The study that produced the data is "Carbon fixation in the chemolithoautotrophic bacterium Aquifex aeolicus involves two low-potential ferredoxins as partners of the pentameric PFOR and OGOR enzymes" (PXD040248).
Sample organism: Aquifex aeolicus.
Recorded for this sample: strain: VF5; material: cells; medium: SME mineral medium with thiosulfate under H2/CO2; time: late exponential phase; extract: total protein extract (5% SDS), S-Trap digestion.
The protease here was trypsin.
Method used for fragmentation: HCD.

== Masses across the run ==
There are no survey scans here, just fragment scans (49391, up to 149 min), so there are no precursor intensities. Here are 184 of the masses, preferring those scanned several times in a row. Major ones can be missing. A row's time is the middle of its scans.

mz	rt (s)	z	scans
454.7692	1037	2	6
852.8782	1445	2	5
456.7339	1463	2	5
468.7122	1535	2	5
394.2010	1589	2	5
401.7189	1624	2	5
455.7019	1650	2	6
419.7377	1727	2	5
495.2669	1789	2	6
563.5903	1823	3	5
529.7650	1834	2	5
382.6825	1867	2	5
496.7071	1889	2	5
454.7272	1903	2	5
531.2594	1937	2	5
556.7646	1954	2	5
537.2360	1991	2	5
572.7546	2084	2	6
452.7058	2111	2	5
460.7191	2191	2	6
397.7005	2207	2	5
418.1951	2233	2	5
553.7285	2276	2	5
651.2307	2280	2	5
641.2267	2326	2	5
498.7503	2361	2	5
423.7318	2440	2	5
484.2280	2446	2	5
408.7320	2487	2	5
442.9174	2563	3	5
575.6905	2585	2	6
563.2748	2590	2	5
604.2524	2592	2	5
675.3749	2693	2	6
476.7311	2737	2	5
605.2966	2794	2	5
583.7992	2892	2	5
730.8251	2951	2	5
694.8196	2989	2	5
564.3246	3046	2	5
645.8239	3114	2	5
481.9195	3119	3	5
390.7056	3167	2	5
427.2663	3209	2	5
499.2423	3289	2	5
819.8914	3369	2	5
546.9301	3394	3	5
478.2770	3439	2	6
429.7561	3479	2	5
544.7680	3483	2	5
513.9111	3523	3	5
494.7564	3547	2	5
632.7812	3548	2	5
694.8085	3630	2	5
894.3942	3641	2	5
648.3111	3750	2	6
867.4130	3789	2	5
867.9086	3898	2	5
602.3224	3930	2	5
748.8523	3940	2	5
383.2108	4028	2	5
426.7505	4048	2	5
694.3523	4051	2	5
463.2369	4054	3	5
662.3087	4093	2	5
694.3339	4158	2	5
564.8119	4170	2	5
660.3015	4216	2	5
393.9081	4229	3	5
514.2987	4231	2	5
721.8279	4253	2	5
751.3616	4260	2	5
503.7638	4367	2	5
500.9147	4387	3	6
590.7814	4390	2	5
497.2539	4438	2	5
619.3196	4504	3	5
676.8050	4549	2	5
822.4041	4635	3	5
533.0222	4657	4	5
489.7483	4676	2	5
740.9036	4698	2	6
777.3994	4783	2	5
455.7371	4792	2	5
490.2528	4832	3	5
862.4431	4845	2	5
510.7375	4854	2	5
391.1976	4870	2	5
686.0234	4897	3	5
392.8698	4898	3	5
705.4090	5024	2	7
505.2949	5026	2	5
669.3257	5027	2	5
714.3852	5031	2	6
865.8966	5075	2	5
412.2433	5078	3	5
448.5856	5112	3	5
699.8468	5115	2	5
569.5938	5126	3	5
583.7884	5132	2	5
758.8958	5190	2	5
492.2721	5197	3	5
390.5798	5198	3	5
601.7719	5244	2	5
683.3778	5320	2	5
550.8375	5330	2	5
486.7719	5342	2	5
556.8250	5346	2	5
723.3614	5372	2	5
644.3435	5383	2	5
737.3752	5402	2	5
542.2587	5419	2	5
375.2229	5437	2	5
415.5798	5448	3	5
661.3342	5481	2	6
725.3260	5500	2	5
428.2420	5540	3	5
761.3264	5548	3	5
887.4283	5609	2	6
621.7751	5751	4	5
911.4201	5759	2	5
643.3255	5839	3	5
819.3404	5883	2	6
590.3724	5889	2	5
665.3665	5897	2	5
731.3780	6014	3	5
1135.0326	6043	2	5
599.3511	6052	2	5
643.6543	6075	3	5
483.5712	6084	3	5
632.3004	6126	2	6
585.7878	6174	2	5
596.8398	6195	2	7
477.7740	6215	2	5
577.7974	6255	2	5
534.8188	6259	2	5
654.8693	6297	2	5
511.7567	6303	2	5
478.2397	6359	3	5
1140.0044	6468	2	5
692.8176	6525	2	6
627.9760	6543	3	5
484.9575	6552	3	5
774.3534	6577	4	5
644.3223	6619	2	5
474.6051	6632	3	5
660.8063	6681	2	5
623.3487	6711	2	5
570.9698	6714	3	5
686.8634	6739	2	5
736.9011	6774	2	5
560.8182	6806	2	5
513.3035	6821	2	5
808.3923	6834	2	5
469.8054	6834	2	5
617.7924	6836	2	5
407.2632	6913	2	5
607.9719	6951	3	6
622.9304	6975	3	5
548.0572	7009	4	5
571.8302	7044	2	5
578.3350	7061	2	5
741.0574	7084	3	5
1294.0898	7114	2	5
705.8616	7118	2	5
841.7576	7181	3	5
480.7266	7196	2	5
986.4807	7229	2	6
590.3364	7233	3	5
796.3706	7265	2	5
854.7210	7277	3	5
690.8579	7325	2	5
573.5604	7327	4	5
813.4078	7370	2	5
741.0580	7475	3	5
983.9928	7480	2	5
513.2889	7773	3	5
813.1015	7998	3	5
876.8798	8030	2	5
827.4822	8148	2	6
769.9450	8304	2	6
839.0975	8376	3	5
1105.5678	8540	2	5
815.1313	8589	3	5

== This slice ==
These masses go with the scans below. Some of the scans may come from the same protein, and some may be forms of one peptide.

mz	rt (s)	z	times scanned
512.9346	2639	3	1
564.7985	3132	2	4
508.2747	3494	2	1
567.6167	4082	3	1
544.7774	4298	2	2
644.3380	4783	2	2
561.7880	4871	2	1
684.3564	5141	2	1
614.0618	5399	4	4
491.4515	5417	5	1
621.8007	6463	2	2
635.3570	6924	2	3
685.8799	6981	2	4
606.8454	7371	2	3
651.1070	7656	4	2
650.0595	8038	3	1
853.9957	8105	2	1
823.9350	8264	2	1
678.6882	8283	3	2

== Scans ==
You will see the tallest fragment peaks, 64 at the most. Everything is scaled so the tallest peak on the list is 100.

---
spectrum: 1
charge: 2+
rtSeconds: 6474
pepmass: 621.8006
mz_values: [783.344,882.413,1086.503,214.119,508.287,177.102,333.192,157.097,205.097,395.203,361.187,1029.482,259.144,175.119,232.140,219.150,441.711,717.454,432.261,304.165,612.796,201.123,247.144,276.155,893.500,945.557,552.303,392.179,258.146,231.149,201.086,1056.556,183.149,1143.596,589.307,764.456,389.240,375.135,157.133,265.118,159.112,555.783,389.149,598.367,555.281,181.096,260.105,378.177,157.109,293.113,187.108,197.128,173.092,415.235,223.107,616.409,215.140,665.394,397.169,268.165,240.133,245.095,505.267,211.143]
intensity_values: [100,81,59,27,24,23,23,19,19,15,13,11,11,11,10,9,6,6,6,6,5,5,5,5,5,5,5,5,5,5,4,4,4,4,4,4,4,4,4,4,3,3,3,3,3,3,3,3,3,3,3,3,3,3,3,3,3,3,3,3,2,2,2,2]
Candidate peptides:
#1 GVGFVC(cam)DIYGR	0.99
Protein: Glutamate synthase [NADPH] large chain (gltB, O67512)
Matched peaks: 783.34 y6, 882.41 y7, 1086.50 y9, 214.12 b3, 508.29 y4, 177.10 int(GF-CO), 333.19 a4, 157.10 b2, 205.10 int(GF), 395.20 y3, 361.19 b4, 1029.48 y8, 175.12 y1, 232.14 y2, 219.15 int(FV-CO), 441.71 y7²⁺, 304.17 int(VGF), 612.80 precursor-H2O²⁺, 247.14 int(FV), 392.18 y6²⁺, 375.14 int(VC(cam)D), 389.15 int(C(cam)DI), 260.11 int(VC(cam)), 378.18 y3-NH3, 157.11 y1-H2O

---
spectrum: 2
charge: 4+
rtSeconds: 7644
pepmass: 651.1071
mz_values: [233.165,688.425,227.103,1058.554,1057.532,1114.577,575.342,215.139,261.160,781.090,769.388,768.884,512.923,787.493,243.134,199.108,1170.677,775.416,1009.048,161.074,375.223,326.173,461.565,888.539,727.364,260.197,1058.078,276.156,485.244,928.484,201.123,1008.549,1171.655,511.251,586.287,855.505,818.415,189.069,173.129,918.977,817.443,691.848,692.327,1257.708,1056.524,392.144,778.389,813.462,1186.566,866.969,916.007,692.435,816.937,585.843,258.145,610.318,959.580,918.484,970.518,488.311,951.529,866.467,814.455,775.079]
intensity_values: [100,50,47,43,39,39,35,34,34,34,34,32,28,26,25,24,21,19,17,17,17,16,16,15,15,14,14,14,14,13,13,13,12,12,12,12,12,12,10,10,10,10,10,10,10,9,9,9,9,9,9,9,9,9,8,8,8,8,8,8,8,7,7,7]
Candidate peptides:
#1 LFPEVNAVVHTHSPNATVISIVEK	0.99
Protein: Methylthioribulose-1-phosphate dehydratase (mtnB, O67788)
Matched peaks: 233.17 a2, 688.43 y6, 575.34 y5, 261.16 b2, 781.09 y22³⁺, 787.49 y7, 1170.68 y11, 1009.05 y19²⁺+i, 375.22 y3, 326.17 int(PEV), 888.54 y8, 1058.08 y20²⁺, 276.16 y2, 1008.55 y19²⁺, 511.25 int(PEVNA), 817.44 y15²⁺+i, 1257.71 y12, 866.97 y16²⁺+i, 916.01 y17²⁺, 816.94 y15²⁺, 585.84 y11²⁺, 258.15 y2-H2O, 610.32 int(PEVNAV), 959.58 y9, 488.31 y4, 951.53 y18²⁺, 866.47 y16²⁺

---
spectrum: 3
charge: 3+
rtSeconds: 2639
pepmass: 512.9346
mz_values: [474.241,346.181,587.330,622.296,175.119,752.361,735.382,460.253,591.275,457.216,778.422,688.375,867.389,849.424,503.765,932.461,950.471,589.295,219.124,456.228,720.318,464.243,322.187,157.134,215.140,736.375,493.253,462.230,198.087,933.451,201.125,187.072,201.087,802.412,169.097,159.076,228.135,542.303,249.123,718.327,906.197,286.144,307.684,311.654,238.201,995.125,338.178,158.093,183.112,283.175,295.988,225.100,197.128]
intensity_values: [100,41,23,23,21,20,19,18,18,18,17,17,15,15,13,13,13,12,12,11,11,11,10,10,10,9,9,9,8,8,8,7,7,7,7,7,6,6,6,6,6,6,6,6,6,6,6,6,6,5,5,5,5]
Candidate peptides:
#1 LAHNGEINTIQGNR	0.99
Protein: Glutamate synthase [NADPH] large chain (gltB, O67512)
Matched peaks: 474.24 y4, 346.18 y3, 587.33 y5, 622.30 b6, 175.12 y1, 735.38 b7, 457.22 y4-NH3, 688.38 y6, 849.42 b8, 932.46 b9-H2O, 950.47 b9, 322.19 b3, 157.13 a2, 215.14 int(TI), 493.25 b5, 933.45 b9-NH3, 187.07 int(GE), 802.41 y7, 159.08 int(GE-CO), 228.14 int(IN), 311.65 b6²⁺, 158.09 y1-NH3, 197.13 int(TI-H2O)

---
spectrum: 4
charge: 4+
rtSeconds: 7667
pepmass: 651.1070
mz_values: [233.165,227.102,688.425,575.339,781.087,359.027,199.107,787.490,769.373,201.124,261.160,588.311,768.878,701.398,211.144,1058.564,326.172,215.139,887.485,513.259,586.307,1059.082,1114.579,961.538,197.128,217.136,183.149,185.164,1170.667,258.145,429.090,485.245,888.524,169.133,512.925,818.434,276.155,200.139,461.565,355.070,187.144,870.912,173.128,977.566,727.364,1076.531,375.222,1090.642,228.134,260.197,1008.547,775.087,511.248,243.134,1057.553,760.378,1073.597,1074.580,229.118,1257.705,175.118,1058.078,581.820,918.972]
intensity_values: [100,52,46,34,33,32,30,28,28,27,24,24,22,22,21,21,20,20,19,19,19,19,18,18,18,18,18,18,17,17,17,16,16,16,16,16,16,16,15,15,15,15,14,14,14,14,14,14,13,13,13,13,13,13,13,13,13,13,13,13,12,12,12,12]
The same precursor as scan 2 and at about the same time. The peaks in common include scan 2's y5, y6, y7, y11, y12, y19²⁺, y20²⁺ and y22³⁺.
Candidate peptides:
#1 LFPEVNAVVHTHSPNATVISIVEK	0.99
Protein: Methylthioribulose-1-phosphate dehydratase (mtnB, O67788)
Matched peaks: 233.17 a2, 688.43 y6, 575.34 y5, 781.09 y22³⁺, 787.49 y7, 261.16 b2, 326.17 int(PEV), 1170.67 y11, 258.15 y2-H2O, 276.16 y2, 375.22 y3, 1008.55 y19²⁺, 511.25 int(PEVNA), 1057.55 b20²⁺, 1257.71 y12, 1058.08 y20²⁺

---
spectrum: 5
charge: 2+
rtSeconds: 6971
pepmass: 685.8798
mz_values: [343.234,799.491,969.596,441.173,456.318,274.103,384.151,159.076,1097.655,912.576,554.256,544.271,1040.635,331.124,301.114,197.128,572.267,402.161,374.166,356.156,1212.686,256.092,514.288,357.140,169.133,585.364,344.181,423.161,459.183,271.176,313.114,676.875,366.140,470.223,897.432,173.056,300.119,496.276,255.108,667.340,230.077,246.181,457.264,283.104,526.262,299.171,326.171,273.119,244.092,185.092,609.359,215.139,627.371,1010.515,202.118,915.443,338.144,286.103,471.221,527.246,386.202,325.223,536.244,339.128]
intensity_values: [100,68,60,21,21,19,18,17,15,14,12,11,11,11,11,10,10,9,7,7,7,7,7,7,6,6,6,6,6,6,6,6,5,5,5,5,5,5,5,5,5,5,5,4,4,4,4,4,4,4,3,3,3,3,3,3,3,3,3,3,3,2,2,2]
Candidate peptides:
#1 TGDGAGILTEIPVK	0.99
Protein: Glutamate synthase [NADPH] large chain (gltB, O67512)
Matched peaks: 343.23 y3, 799.49 y7, 969.60 y9, 441.17 b6-H2O, 456.32 y4, 274.10 b3, 384.15 b5-H2O, 159.08 b2, 1097.66 y11, 912.58 y8, 554.26 b7-H2O, 544.27 a7, 1040.64 y10, 331.12 b4, 301.11 int(GDGA), 197.13 int(PV), 572.27 b7, 402.16 b5, 374.17 a5, 1212.69 y12, 256.09 b3-H2O, 169.13 int(PV-CO), 585.36 y5, 344.18 int(LTE), 459.18 b6, 313.11 b4-H2O, 676.88 precursor-H2O²⁺, 897.43 b10-H2O, 173.06 int(GD), 667.34 b8-H2O, 230.08 int(GDG), 246.18 y2, 457.26 int(ILTE), 299.17 int(GAGI), 326.17 int(LTE-H2O), 244.09 int(DGA), 215.14 int(LT), 1010.52 b11-H2O, 915.44 b10, 325.22 y3-H2O

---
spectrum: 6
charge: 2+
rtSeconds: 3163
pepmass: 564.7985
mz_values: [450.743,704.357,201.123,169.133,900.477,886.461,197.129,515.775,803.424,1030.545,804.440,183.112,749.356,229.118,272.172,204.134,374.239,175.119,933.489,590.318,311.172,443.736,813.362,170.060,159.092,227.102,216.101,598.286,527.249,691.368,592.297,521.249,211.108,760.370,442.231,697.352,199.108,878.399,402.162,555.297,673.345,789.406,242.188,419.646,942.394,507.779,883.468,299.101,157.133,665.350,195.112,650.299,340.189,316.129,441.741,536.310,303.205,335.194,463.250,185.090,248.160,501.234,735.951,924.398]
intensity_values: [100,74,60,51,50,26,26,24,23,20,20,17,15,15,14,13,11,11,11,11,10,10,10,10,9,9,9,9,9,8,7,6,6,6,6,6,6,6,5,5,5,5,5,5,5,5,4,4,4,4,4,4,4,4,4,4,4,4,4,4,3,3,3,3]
Candidate peptides:
#1 EVPVNTDAVGK	0.99
Protein: Glutamate synthase [NADPH] large chain (gltB, O67512)
Matched peaks: 450.74 y9²⁺, 704.36 y7, 201.12 a2, 169.13 int(VP-CO), 900.48 y9, 197.13 int(VP), 803.42 y8, 229.12 b2, 204.13 y2, 374.24 y4, 590.32 y6, 311.17 int(PVN), 598.29 int(PVNTDA), 527.25 int(PVNTD), 211.11 b2-H2O, 442.23 y9-NH3²⁺, 402.16 int(NTDA), 441.74 y9-H2O²⁺, 303.21 y3

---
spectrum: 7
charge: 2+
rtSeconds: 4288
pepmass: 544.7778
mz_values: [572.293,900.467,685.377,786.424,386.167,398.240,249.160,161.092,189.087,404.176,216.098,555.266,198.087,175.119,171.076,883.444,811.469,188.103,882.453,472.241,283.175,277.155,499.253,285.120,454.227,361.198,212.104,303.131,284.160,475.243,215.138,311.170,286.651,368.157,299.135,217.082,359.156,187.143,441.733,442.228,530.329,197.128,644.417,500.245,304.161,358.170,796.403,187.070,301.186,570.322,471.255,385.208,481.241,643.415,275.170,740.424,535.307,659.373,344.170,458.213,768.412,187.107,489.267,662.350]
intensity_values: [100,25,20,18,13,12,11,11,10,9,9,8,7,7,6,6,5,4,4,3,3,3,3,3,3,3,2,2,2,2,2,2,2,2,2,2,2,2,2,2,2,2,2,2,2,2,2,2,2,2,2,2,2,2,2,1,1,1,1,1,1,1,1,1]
Candidate peptides:
#1 STNTLPNWR	0.99
Protein: Glutamate synthase [NADPH] large chain (gltB, O67512)
Matched peaks: 572.29 y4, 900.47 y7, 685.38 y5, 786.42 y6, 386.17 b4-H2O, 161.09 a2, 189.09 b2, 404.18 b4, 216.10 int(TN), 555.27 y4-NH3, 198.09 int(TN-H2O), 175.12 y1, 171.08 b2-H2O, 883.44 y7-NH3, 188.10 int(TN-CO), 882.45 y7-H2O, 499.25 b5-H2O, 285.12 b3-H2O, 361.20 y2, 212.10 int(PN), 303.13 b3, 475.24 y3, 215.14 int(TL), 286.65 y4²⁺, 187.14 int(TL-CO), 441.73 y7-H2O²⁺, 442.23 y7-NH3²⁺, 197.13 int(TL-H2O), 344.17 y2-NH3, 458.21 y3-NH3, 768.41 y6-H2O

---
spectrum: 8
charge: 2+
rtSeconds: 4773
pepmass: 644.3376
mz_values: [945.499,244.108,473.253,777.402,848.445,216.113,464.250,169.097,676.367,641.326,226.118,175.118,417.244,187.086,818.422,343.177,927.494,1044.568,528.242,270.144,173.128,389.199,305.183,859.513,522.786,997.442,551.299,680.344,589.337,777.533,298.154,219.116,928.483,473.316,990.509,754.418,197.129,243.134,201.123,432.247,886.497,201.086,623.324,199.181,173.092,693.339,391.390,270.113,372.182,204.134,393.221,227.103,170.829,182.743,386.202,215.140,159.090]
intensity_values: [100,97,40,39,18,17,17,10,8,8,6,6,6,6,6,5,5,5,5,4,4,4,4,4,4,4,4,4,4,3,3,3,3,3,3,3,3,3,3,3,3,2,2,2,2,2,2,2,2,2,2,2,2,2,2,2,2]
Candidate peptides:
#1 GWVPATSGNISAK	0.99
Protein: Methylthioribulose-1-phosphate dehydratase (mtnB, O67788)
Matched peaks: 945.50 y10, 244.11 b2, 473.25 y10²⁺, 777.40 y8, 848.45 y9, 216.11 a2, 464.25 y10-H2O²⁺, 169.10 int(PA), 676.37 y7, 343.18 b3, 927.49 y10-H2O, 1044.57 y11, 528.24 int(PATSGN), 270.14 int(PAT), 305.18 y3, 522.79 y11²⁺, 589.34 y6, 928.48 y10-NH3, 197.13 int(VP), 201.12 y2-NH3, 173.09 int(AT), 386.20 int(NISA), 159.09 imm. W

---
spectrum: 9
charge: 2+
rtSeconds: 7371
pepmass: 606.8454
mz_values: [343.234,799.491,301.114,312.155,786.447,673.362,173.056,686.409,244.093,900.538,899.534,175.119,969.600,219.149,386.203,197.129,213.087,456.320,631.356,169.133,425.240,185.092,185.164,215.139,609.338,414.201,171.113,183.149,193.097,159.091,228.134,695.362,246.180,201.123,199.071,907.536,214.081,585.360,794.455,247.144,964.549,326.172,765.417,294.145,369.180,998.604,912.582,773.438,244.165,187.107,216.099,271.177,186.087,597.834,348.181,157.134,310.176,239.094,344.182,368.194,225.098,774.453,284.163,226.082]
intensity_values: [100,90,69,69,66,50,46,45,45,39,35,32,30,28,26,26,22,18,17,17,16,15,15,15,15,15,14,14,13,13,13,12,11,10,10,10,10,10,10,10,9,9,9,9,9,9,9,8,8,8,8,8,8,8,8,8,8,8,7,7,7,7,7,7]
Compared with scan 5, the neutral mass is about 158.07 Da lighter. Recurring here: scan 5's y2, y3, y4, y5, y7, y8 and y9. Shifted by that mass: scan 5's b4 to 173.06 (b2 here), b5 to 244.09 (b3 here), b6 to 301.11 (b4 here), b7 to 414.20 (b5 here).
Candidate peptides:
#1 DGAGILTEIPVK	0.99
Protein: Glutamate synthase [NADPH] large chain (gltB, O67512)
Matched peaks: 343.23 y3, 799.49 y7, 301.11 b4, 173.06 b2, 686.41 y6, 244.09 b3, 969.60 y9, 386.20 a5, 456.32 y4, 414.20 b5, 246.18 y2, 585.36 y5, 326.17 int(LTE-H2O), 912.58 y8, 216.10 a3, 186.09 int(GAG), 597.83 precursor-H2O²⁺, 344.18 int(LTE), 226.08 b3-H2O

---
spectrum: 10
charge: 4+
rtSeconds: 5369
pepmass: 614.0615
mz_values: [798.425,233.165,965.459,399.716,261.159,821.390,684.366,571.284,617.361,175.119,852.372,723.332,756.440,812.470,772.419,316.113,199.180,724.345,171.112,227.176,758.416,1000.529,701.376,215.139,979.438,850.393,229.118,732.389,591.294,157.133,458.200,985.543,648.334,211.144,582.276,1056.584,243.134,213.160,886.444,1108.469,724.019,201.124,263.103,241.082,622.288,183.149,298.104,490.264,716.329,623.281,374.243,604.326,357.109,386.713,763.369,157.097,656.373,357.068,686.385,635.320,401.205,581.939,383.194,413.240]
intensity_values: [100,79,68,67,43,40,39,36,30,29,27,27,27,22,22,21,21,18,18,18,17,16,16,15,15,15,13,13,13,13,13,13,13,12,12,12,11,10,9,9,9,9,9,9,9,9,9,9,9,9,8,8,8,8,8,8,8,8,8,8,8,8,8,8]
Candidate peptides:
#1 GREDLIKPLVSHEESDSASLDR	0.99
Protein: Glutamate synthase [NADPH] large chain (gltB, O67512)
Matched peaks: 821.39 y15²⁺, 684.37 b6, 571.28 b5, 175.12 y1, 812.47 b7, 979.44 y9, 850.39 y8, 458.20 b4, 648.33 y6, 1108.47 y10, 490.26 y4, 716.33 y13²⁺, 623.28 y11²⁺, 763.37 y7, 656.37 a6

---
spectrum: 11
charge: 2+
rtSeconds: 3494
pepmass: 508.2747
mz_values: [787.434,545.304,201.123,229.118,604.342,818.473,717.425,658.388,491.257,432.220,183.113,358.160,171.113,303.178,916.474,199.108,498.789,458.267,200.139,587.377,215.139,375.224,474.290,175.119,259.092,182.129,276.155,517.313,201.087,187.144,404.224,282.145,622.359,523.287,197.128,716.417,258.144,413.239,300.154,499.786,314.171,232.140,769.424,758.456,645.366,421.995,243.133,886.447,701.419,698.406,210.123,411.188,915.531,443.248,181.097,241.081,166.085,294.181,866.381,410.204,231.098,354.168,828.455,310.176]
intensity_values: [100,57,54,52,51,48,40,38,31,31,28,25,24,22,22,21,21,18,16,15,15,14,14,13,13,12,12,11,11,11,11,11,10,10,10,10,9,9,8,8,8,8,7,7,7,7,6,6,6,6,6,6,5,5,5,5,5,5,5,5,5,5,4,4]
Candidate peptides:
#1 VEEIIEAGR	0.99
Protein: Methylthioribulose-1-phosphate dehydratase (mtnB, O67788)
Matched peaks: 787.43 y7, 545.30 y5, 201.12 a2, 229.12 b2, 658.39 y6, 432.22 y4, 358.16 b3, 303.18 y3, 916.47 y8, 175.12 y1, 314.17 int(IEA), 232.14 y2, 769.42 y7-H2O

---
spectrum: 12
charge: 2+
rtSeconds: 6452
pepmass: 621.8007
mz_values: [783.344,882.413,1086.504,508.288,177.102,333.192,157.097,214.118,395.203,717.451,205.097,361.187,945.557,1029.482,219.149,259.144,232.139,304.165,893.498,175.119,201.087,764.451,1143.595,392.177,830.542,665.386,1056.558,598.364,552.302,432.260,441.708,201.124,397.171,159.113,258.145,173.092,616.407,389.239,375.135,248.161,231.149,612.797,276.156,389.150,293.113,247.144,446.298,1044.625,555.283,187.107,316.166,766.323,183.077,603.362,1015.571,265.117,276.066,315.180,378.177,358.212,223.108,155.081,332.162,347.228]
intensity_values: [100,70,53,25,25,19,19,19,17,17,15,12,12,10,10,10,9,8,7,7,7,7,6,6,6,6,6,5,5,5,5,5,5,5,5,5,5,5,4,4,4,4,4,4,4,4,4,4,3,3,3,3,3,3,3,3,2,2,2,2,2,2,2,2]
Same precursor as scan 1 and at about the same time. Shared peaks include that scan's y3, y4, y6, y6²⁺, y7, y7²⁺, y8 and y9.
Candidate peptides:
#1 GVGFVC(cam)DIYGR	0.99
Protein: Glutamate synthase [NADPH] large chain (gltB, O67512)
Matched peaks: 783.34 y6, 882.41 y7, 1086.50 y9, 508.29 y4, 177.10 int(GF-CO), 333.19 a4, 157.10 b2, 214.12 b3, 395.20 y3, 205.10 int(GF), 361.19 b4, 1029.48 y8, 219.15 int(FV-CO), 232.14 y2, 304.17 int(VGF), 175.12 y1, 392.18 y6²⁺, 441.71 y7²⁺, 375.14 int(VC(cam)D), 612.80 precursor-H2O²⁺, 389.15 int(C(cam)DI), 247.14 int(FV), 766.32 y6-NH3, 276.07 int(C(cam)D), 378.18 y3-NH3

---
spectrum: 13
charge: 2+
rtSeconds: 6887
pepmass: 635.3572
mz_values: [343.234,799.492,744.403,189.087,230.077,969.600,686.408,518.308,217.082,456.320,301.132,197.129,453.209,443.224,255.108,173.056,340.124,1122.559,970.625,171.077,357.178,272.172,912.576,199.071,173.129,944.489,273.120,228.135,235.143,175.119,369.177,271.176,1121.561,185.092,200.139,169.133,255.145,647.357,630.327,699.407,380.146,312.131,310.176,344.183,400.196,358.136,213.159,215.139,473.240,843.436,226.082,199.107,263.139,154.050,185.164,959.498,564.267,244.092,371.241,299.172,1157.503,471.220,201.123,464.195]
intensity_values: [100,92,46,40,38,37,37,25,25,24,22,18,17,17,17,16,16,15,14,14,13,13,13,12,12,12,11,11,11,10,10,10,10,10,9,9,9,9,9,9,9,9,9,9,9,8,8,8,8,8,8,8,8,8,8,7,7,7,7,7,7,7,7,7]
Compared with scan 9, this peptide measures about 57.02 Da heavier. Shared peaks include that scan's y3, y4, y6, y7, y8 and y9. Moved by the same mass: scan 9's b2 to 230.08 (b3 here), b4 to 358.14 (b5 here), b5 to 471.22 (b6 here).
Candidate peptides:
#1 GDGAGILTEIPVK	0.99
Protein: Glutamate synthase [NADPH] large chain (gltB, O67512)
Matched peaks: 343.23 y3, 799.49 y7, 230.08 b3, 969.60 y9, 686.41 y6, 456.32 y4, 453.21 b6-H2O, 443.22 a6, 173.06 b2, 340.12 b5-H2O, 912.58 y8, 344.18 int(LTE), 358.14 b5, 244.09 int(DGA), 299.17 int(GAGI), 471.22 b6

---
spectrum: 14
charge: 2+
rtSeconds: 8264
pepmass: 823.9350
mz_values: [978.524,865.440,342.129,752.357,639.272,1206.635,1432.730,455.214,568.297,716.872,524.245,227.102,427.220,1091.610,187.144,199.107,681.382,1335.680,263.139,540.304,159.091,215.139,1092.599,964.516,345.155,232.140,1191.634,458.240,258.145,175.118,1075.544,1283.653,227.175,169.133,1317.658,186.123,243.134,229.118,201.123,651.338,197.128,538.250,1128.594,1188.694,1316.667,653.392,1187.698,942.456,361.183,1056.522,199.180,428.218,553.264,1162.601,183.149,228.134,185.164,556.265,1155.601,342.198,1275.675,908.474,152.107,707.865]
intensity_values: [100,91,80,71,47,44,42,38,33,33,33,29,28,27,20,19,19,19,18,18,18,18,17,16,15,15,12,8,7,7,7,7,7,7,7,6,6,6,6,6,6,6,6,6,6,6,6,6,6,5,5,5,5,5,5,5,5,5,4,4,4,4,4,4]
Candidate peptides:
#1 LTPEDILLIDYEGR	0.99
Protein: Methylthioribulose-1-phosphate dehydratase (mtnB, O67788)
Matched peaks: 978.52 y8, 865.44 y7, 342.13 int(PED), 752.36 y6, 639.27 y5, 1206.64 y10, 1432.73 y12, 455.21 int(PEDI), 568.30 int(PEDIL), 716.87 y12²⁺, 524.25 y4, 227.10 int(PE), 1091.61 y9, 187.14 a2, 199.11 int(TP), 681.38 int(PEDILL), 1335.68 y11, 215.14 b2, 232.14 y2, 175.12 y1, 227.18 int(IL), 1317.66 y11-H2O, 229.12 int(DI), 201.12 int(DI-CO), 651.34 b6-H2O, 197.13 b2-H2O, 538.25 b5-H2O, 361.18 y3, 199.18 int(IL-CO), 556.27 b5, 707.87 y12-H2O²⁺

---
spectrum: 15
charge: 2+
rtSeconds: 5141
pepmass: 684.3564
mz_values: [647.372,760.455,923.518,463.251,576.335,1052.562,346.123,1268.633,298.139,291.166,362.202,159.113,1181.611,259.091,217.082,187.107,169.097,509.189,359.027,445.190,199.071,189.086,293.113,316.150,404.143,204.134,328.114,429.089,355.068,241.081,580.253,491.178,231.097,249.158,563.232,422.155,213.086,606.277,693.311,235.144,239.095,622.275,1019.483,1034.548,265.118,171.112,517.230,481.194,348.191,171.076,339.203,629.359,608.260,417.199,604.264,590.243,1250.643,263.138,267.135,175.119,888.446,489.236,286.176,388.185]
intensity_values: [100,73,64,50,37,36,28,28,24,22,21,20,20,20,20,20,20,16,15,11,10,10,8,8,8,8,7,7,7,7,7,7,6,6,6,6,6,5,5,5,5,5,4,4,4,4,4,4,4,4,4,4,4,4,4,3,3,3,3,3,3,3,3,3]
Candidate peptides:
#1 VSEEYIAITASGK	0.99
Protein: Methylthioribulose-1-phosphate dehydratase (mtnB, O67788)
Matched peaks: 647.37 y7, 760.46 y8, 923.52 y9, 463.25 y5, 576.34 y6, 1052.56 y10, 346.12 int(SEE), 1268.63 y12, 298.14 b3-H2O, 291.17 y3, 362.20 y4, 159.11 a2, 1181.61 y11, 259.09 int(EE), 217.08 int(SE), 187.11 b2, 169.10 b2-H2O, 509.19 int(SEEY), 445.19 b4, 199.07 int(SE-H2O), 189.09 int(SE-CO), 293.11 int(EY), 316.15 b3, 404.14 int(EEY-H2O), 204.13 y2, 328.11 int(SEE-H2O), 241.08 int(EE-H2O), 231.10 int(EE-CO), 422.16 int(EEY), 1034.55 y10-H2O, 265.12 int(EY-CO), 348.19 int(YIA), 629.36 y7-H2O, 608.26 b5, 417.20 a4, 590.24 b5-H2O, 286.18 int(AIT)

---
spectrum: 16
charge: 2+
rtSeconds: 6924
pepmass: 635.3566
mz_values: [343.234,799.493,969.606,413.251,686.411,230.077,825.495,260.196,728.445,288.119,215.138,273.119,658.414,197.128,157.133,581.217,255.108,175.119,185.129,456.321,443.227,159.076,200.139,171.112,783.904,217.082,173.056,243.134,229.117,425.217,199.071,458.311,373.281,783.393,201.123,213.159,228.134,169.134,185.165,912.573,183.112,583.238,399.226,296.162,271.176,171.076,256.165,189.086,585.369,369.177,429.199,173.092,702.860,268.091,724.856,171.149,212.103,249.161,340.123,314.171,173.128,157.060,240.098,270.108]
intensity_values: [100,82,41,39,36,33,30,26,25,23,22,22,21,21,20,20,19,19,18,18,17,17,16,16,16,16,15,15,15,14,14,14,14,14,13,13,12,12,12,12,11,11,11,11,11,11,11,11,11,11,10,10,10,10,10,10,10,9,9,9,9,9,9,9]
Same precursor as scan 13. Recurring here: scan 13's b2, b3, y3, y4, y6, y7, y8 and y9.
Candidate peptides:
#1 GDGAGILTEIPVK	0.99
Protein: Glutamate synthase [NADPH] large chain (gltB, O67512)
Matched peaks: 343.23 y3, 799.49 y7, 969.61 y9, 686.41 y6, 230.08 b3, 456.32 y4, 173.06 b2, 912.57 y8, 585.37 y5, 340.12 b5-H2O

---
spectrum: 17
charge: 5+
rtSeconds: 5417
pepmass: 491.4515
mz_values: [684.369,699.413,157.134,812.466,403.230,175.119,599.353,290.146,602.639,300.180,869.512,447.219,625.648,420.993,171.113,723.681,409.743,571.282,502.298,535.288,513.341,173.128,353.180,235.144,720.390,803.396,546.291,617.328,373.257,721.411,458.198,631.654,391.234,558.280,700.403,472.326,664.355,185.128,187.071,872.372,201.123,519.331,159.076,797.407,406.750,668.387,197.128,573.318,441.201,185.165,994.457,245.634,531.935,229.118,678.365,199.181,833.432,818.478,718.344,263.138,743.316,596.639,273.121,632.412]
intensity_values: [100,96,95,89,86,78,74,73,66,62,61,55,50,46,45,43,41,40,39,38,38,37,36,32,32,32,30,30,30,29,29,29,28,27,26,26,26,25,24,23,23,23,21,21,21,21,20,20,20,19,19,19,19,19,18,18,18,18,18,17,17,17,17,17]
Same neutral mass as scan 10, at another charge. Recurring here: that scan's b4, b5, b6, b7 and y1.
Candidate peptides:
#1 GREDLIKPLVSHEESDSASLDR	0.99
Protein: Glutamate synthase [NADPH] large chain (gltB, O67512)
Matched peaks: 684.37 b6, 812.47 b7, 403.23 y3, 175.12 y1, 290.15 y2, 602.64 b16³⁺, 571.28 b5, 535.29 b14³⁺, 458.20 b4, 631.65 b17³⁺, 245.63 y4²⁺, 273.12 y2-NH3
Probably co-isolated: GGEFHAWSPEVVR, charge 3, m/z 490.91; its peaks: 373.26 y3, 502.30 y4, 599.35 y5, 872.37 b8

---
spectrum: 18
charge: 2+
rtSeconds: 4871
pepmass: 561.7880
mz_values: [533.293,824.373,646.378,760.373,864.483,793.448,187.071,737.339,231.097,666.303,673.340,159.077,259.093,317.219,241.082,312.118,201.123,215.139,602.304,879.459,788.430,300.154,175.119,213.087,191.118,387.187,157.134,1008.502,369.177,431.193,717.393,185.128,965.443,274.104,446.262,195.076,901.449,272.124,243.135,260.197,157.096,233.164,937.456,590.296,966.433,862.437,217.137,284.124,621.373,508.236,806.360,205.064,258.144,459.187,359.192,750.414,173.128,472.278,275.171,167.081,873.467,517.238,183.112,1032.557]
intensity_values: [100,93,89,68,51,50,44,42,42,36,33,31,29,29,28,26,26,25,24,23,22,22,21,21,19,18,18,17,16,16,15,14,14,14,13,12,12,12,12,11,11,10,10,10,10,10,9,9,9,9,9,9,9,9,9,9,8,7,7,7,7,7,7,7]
Candidate peptides:
#1 EEAFISEGIK	0.99
Protein: Glutamate synthase [NADPH] large chain (gltB, O67512)
Matched peaks: 533.29 y5, 646.38 y6, 864.48 y8, 793.45 y7, 231.10 a2, 259.09 b2, 317.22 y3, 241.08 b2-H2O, 312.12 b3-H2O, 300.15 int(EGI), 387.19 int(ISEG), 274.10 int(SEG), 446.26 y4, 260.20 y2, 806.36 b7, 258.14 y5-H2O²⁺, 459.19 b4-H2O

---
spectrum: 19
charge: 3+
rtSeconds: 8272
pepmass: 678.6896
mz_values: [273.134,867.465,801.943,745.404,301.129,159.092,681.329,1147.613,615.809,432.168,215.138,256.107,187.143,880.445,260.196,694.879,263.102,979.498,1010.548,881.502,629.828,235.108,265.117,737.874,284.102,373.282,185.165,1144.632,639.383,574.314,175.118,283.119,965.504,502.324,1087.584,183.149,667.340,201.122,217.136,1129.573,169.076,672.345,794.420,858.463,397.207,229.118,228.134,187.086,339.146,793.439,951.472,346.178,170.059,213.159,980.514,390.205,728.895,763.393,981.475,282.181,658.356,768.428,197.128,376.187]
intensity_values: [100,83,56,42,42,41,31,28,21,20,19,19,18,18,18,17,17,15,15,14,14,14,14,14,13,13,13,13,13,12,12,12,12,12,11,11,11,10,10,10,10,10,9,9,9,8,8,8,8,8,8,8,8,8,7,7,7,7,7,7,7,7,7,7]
Candidate peptides:
#1 NWMLTLQHELEHEILK	0.99
Protein: Glutamate synthase [NADPH] large chain (gltB, O67512)
Matched peaks: 273.13 a2, 867.47 y14²⁺, 801.94 y13²⁺, 745.40 y12²⁺, 301.13 b2, 159.09 imm. W, 1147.61 y9, 432.17 b3, 215.14 int(LT), 187.14 y3²⁺, 260.20 y2, 694.88 y11²⁺, 1010.55 y8, 881.50 y7, 629.83 y10-NH3²⁺, 284.10 b2-NH3, 373.28 y3, 639.38 y5, 574.31 y9²⁺, 283.12 b2-H2O, 502.32 y4, 858.46 y14-H2O²⁺, 793.44 y13-NH3²⁺, 346.18 int(MLT), 768.43 y6, 197.13 int(LT-H2O)

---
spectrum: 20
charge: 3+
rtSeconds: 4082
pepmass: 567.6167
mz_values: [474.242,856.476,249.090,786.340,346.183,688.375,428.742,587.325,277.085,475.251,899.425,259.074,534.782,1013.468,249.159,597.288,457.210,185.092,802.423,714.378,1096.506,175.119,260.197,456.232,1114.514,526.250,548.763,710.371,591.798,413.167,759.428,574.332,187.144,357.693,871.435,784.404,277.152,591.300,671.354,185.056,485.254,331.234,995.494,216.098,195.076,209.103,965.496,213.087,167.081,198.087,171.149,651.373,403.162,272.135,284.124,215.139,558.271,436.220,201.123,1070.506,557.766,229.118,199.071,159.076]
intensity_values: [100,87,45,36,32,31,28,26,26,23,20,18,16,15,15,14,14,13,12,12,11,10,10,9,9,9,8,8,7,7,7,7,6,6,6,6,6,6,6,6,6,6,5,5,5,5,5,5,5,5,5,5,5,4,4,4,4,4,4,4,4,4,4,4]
Compared with scan 3, the neutral mass is about 164.05 Da heavier. Shared peaks include scan 3's y1, y3, y4, y5, y6 and y7. Shifted by that mass: scan 3's b6 to 786.34 (b7 here), b7 to 899.43 (b8 here), b8 to 1013.47 (b9 here), b9 to 1114.51 (b10 here).
Candidate peptides:
#1 YLAHN(deam)GEINTIQGNR	0.95
Protein: Glutamate synthase [NADPH] large chain (gltB, O67512)
Matched peaks: 474.24 y4, 786.34 b7, 346.18 y3, 688.38 y6, 587.33 y5, 899.43 b8, 1013.47 b9, 249.16 a2, 457.21 y4-NH3, 802.42 y7, 1096.51 b10-H2O, 175.12 y1, 456.23 y4-H2O, 1114.51 b10, 187.14 int(TI-CO), 871.44 a8, 784.40 y7-H2O, 277.15 b2, 671.35 y6-NH3, 485.25 b4, 216.10 int(NT), 209.10 int(AH), 198.09 int(NT-H2O), 272.14 y2-NH3, 215.14 int(TI), 558.27 b10²⁺+i, 557.77 b10²⁺

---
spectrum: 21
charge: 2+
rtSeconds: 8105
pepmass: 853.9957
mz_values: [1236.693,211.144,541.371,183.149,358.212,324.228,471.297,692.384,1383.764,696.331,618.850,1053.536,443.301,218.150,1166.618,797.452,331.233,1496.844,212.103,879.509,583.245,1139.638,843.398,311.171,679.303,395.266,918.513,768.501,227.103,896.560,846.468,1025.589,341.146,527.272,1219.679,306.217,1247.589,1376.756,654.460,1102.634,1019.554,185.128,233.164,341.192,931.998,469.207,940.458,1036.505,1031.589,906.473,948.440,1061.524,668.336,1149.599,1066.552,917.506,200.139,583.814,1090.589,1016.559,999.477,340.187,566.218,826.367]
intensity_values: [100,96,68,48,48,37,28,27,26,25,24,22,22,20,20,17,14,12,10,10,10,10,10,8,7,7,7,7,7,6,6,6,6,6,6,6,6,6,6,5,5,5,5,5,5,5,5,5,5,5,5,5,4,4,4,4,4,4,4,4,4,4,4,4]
Candidate peptides:
#1 IPIFPNEQNIPLLAK	0.99
Protein: Methylthioribulose-1-phosphate dehydratase (mtnB, O67788)
Matched peaks: 1236.69 y11, 211.14 b2, 541.37 y5, 183.15 a2, 358.21 int(PIF), 324.23 b3, 471.30 b4, 692.38 y12²⁺, 1383.76 y12, 696.33 int(PNEQNI), 618.85 y11²⁺, 1053.54 b9, 443.30 a4, 218.15 y2, 1166.62 b10, 797.45 y14²⁺, 331.23 y3, 1496.84 y13, 212.10 int(PN), 583.25 int(PNEQN), 1139.64 y10, 395.27 int(PLLA), 768.50 y7, 896.56 y8, 1025.59 y9, 341.15 int(PNE), 306.22 b3-H2O, 1376.76 b12, 654.46 y6, 185.13 int(LA), 469.21 int(PNEQ), 1036.51 b9-NH3, 1149.60 b10-NH3, 200.14 y2-H2O

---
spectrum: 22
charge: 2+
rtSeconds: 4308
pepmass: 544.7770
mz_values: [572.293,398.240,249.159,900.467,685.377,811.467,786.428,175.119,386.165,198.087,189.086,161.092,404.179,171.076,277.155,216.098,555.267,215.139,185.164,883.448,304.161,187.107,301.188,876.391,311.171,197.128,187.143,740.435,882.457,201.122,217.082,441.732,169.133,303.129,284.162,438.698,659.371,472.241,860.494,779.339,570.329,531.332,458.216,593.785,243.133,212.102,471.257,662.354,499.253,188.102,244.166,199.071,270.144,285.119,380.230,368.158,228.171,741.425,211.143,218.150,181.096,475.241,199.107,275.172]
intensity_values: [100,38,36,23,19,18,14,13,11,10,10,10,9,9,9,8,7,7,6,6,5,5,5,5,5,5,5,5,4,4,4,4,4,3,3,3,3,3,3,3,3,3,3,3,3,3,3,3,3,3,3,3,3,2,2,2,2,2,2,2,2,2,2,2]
The same precursor as scan 7 and at about the same time. The peaks in common include scan 7's b3, b4, y1, y3, y4, y5, y6 and y7.
Candidate peptides:
#1 STNTLPNWR	0.99
Protein: Glutamate synthase [NADPH] large chain (gltB, O67512)
Matched peaks: 572.29 y4, 900.47 y7, 685.38 y5, 786.43 y6, 175.12 y1, 386.17 b4-H2O, 198.09 int(TN-H2O), 189.09 b2, 161.09 a2, 404.18 b4, 171.08 b2-H2O, 216.10 int(TN), 555.27 y4-NH3, 215.14 int(TL), 883.45 y7-NH3, 197.13 int(TL-H2O), 187.14 int(TL-CO), 882.46 y7-H2O, 441.73 y7-H2O²⁺, 303.13 b3, 458.22 y3-NH3, 212.10 int(PN), 499.25 b5-H2O, 188.10 int(TN-CO), 285.12 b3-H2O, 211.14 int(LP), 475.24 y3

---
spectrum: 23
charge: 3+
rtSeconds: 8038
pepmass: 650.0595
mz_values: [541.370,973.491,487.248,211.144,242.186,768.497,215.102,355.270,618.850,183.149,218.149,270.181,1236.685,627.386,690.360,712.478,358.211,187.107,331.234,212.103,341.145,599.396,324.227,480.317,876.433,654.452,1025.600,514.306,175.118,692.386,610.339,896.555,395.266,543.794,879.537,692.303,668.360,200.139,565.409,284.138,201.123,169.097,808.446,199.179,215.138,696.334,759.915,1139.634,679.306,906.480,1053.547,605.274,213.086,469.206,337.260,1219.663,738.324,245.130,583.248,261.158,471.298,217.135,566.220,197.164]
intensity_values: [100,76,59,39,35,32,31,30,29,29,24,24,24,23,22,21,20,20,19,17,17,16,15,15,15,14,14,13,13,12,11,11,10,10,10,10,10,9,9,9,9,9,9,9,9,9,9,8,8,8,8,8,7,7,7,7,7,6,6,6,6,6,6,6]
Compared with scan 21, this peptide measures about 241.18 Da heavier. Recurring here: that scan's y6, y7, y8, y9, y10, y11, y11²⁺ and y12²⁺. Moved by the same mass: that scan's b3 to 565.41 (b5 here), b4 to 712.48 (b6 here).
Candidate peptides:
#1 IKIPIFPNEQNIPLLAK	0.99
Protein: Methylthioribulose-1-phosphate dehydratase (mtnB, O67788)
Matched peaks: 541.37 y5, 242.19 b2, 768.50 y7, 355.27 b3, 618.85 y11²⁺, 218.15 y2, 1236.69 y11, 712.48 b6, 358.21 int(PIF), 331.23 y3, 341.15 int(PNE), 324.23 int(IPI), 654.45 y6, 1025.60 y9, 692.39 y12²⁺, 610.34 y11-NH3²⁺, 896.56 y8, 395.27 int(PLLA), 879.54 y8-NH3, 200.14 y2-H2O, 565.41 b5, 201.12 y2-NH3, 696.33 int(PNEQNI), 1139.63 y10, 469.21 int(PNEQ), 337.26 b3-H2O, 1219.66 y11-NH3, 583.25 int(PNEQN), 471.30 int(IPIF)

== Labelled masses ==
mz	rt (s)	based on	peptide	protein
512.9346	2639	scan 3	LAHNGEINTIQGNR	gltB
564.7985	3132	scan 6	EVPVNTDAVGK	gltB
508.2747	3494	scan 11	VEEIIEAGR	mtnB
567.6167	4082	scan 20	YLAHN(deam)GEINTIQGNR	gltB
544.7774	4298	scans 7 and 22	STNTLPNWR	gltB
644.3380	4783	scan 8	GWVPATSGNISAK	mtnB
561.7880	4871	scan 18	EEAFISEGIK	gltB
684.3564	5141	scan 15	VSEEYIAITASGK	mtnB
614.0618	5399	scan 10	GREDLIKPLVSHEESDSASLDR	gltB
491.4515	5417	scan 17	GREDLIKPLVSHEESDSASLDR	gltB
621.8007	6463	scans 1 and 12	GVGFVC(cam)DIYGR	gltB
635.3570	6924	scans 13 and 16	GDGAGILTEIPVK	gltB
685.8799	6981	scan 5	TGDGAGILTEIPVK	gltB
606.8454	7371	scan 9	DGAGILTEIPVK	gltB
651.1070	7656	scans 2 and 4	LFPEVNAVVHTHSPNATVISIVEK	mtnB
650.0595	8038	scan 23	IKIPIFPNEQNIPLLAK	mtnB
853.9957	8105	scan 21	IPIFPNEQNIPLLAK	mtnB
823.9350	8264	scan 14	LTPEDILLIDYEGR	mtnB
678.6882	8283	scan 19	NWMLTLQHELEHEILK	gltB

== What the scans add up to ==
- Scans 1, 3, 5, 6, 7, 9, 10, 12, 13, 16, 17, 18, 19, 20 and 22: 11 peptides of Glutamate synthase [NADPH] large chain (gltB, O67512). These scans cover residues 9-19, 47-60, 95-104, 110-120, 208-216 and 223-275 of its 1493 residues.
- Scans 2, 4, 8, 11, 14, 15, 21 and 23: 7 peptides of Methylthioribulose-1-phosphate dehydratase (mtnB, O67788). These scans cover residues 13-21, 27-52, 57-70, 90-113 and 138-154 of its 208 residues.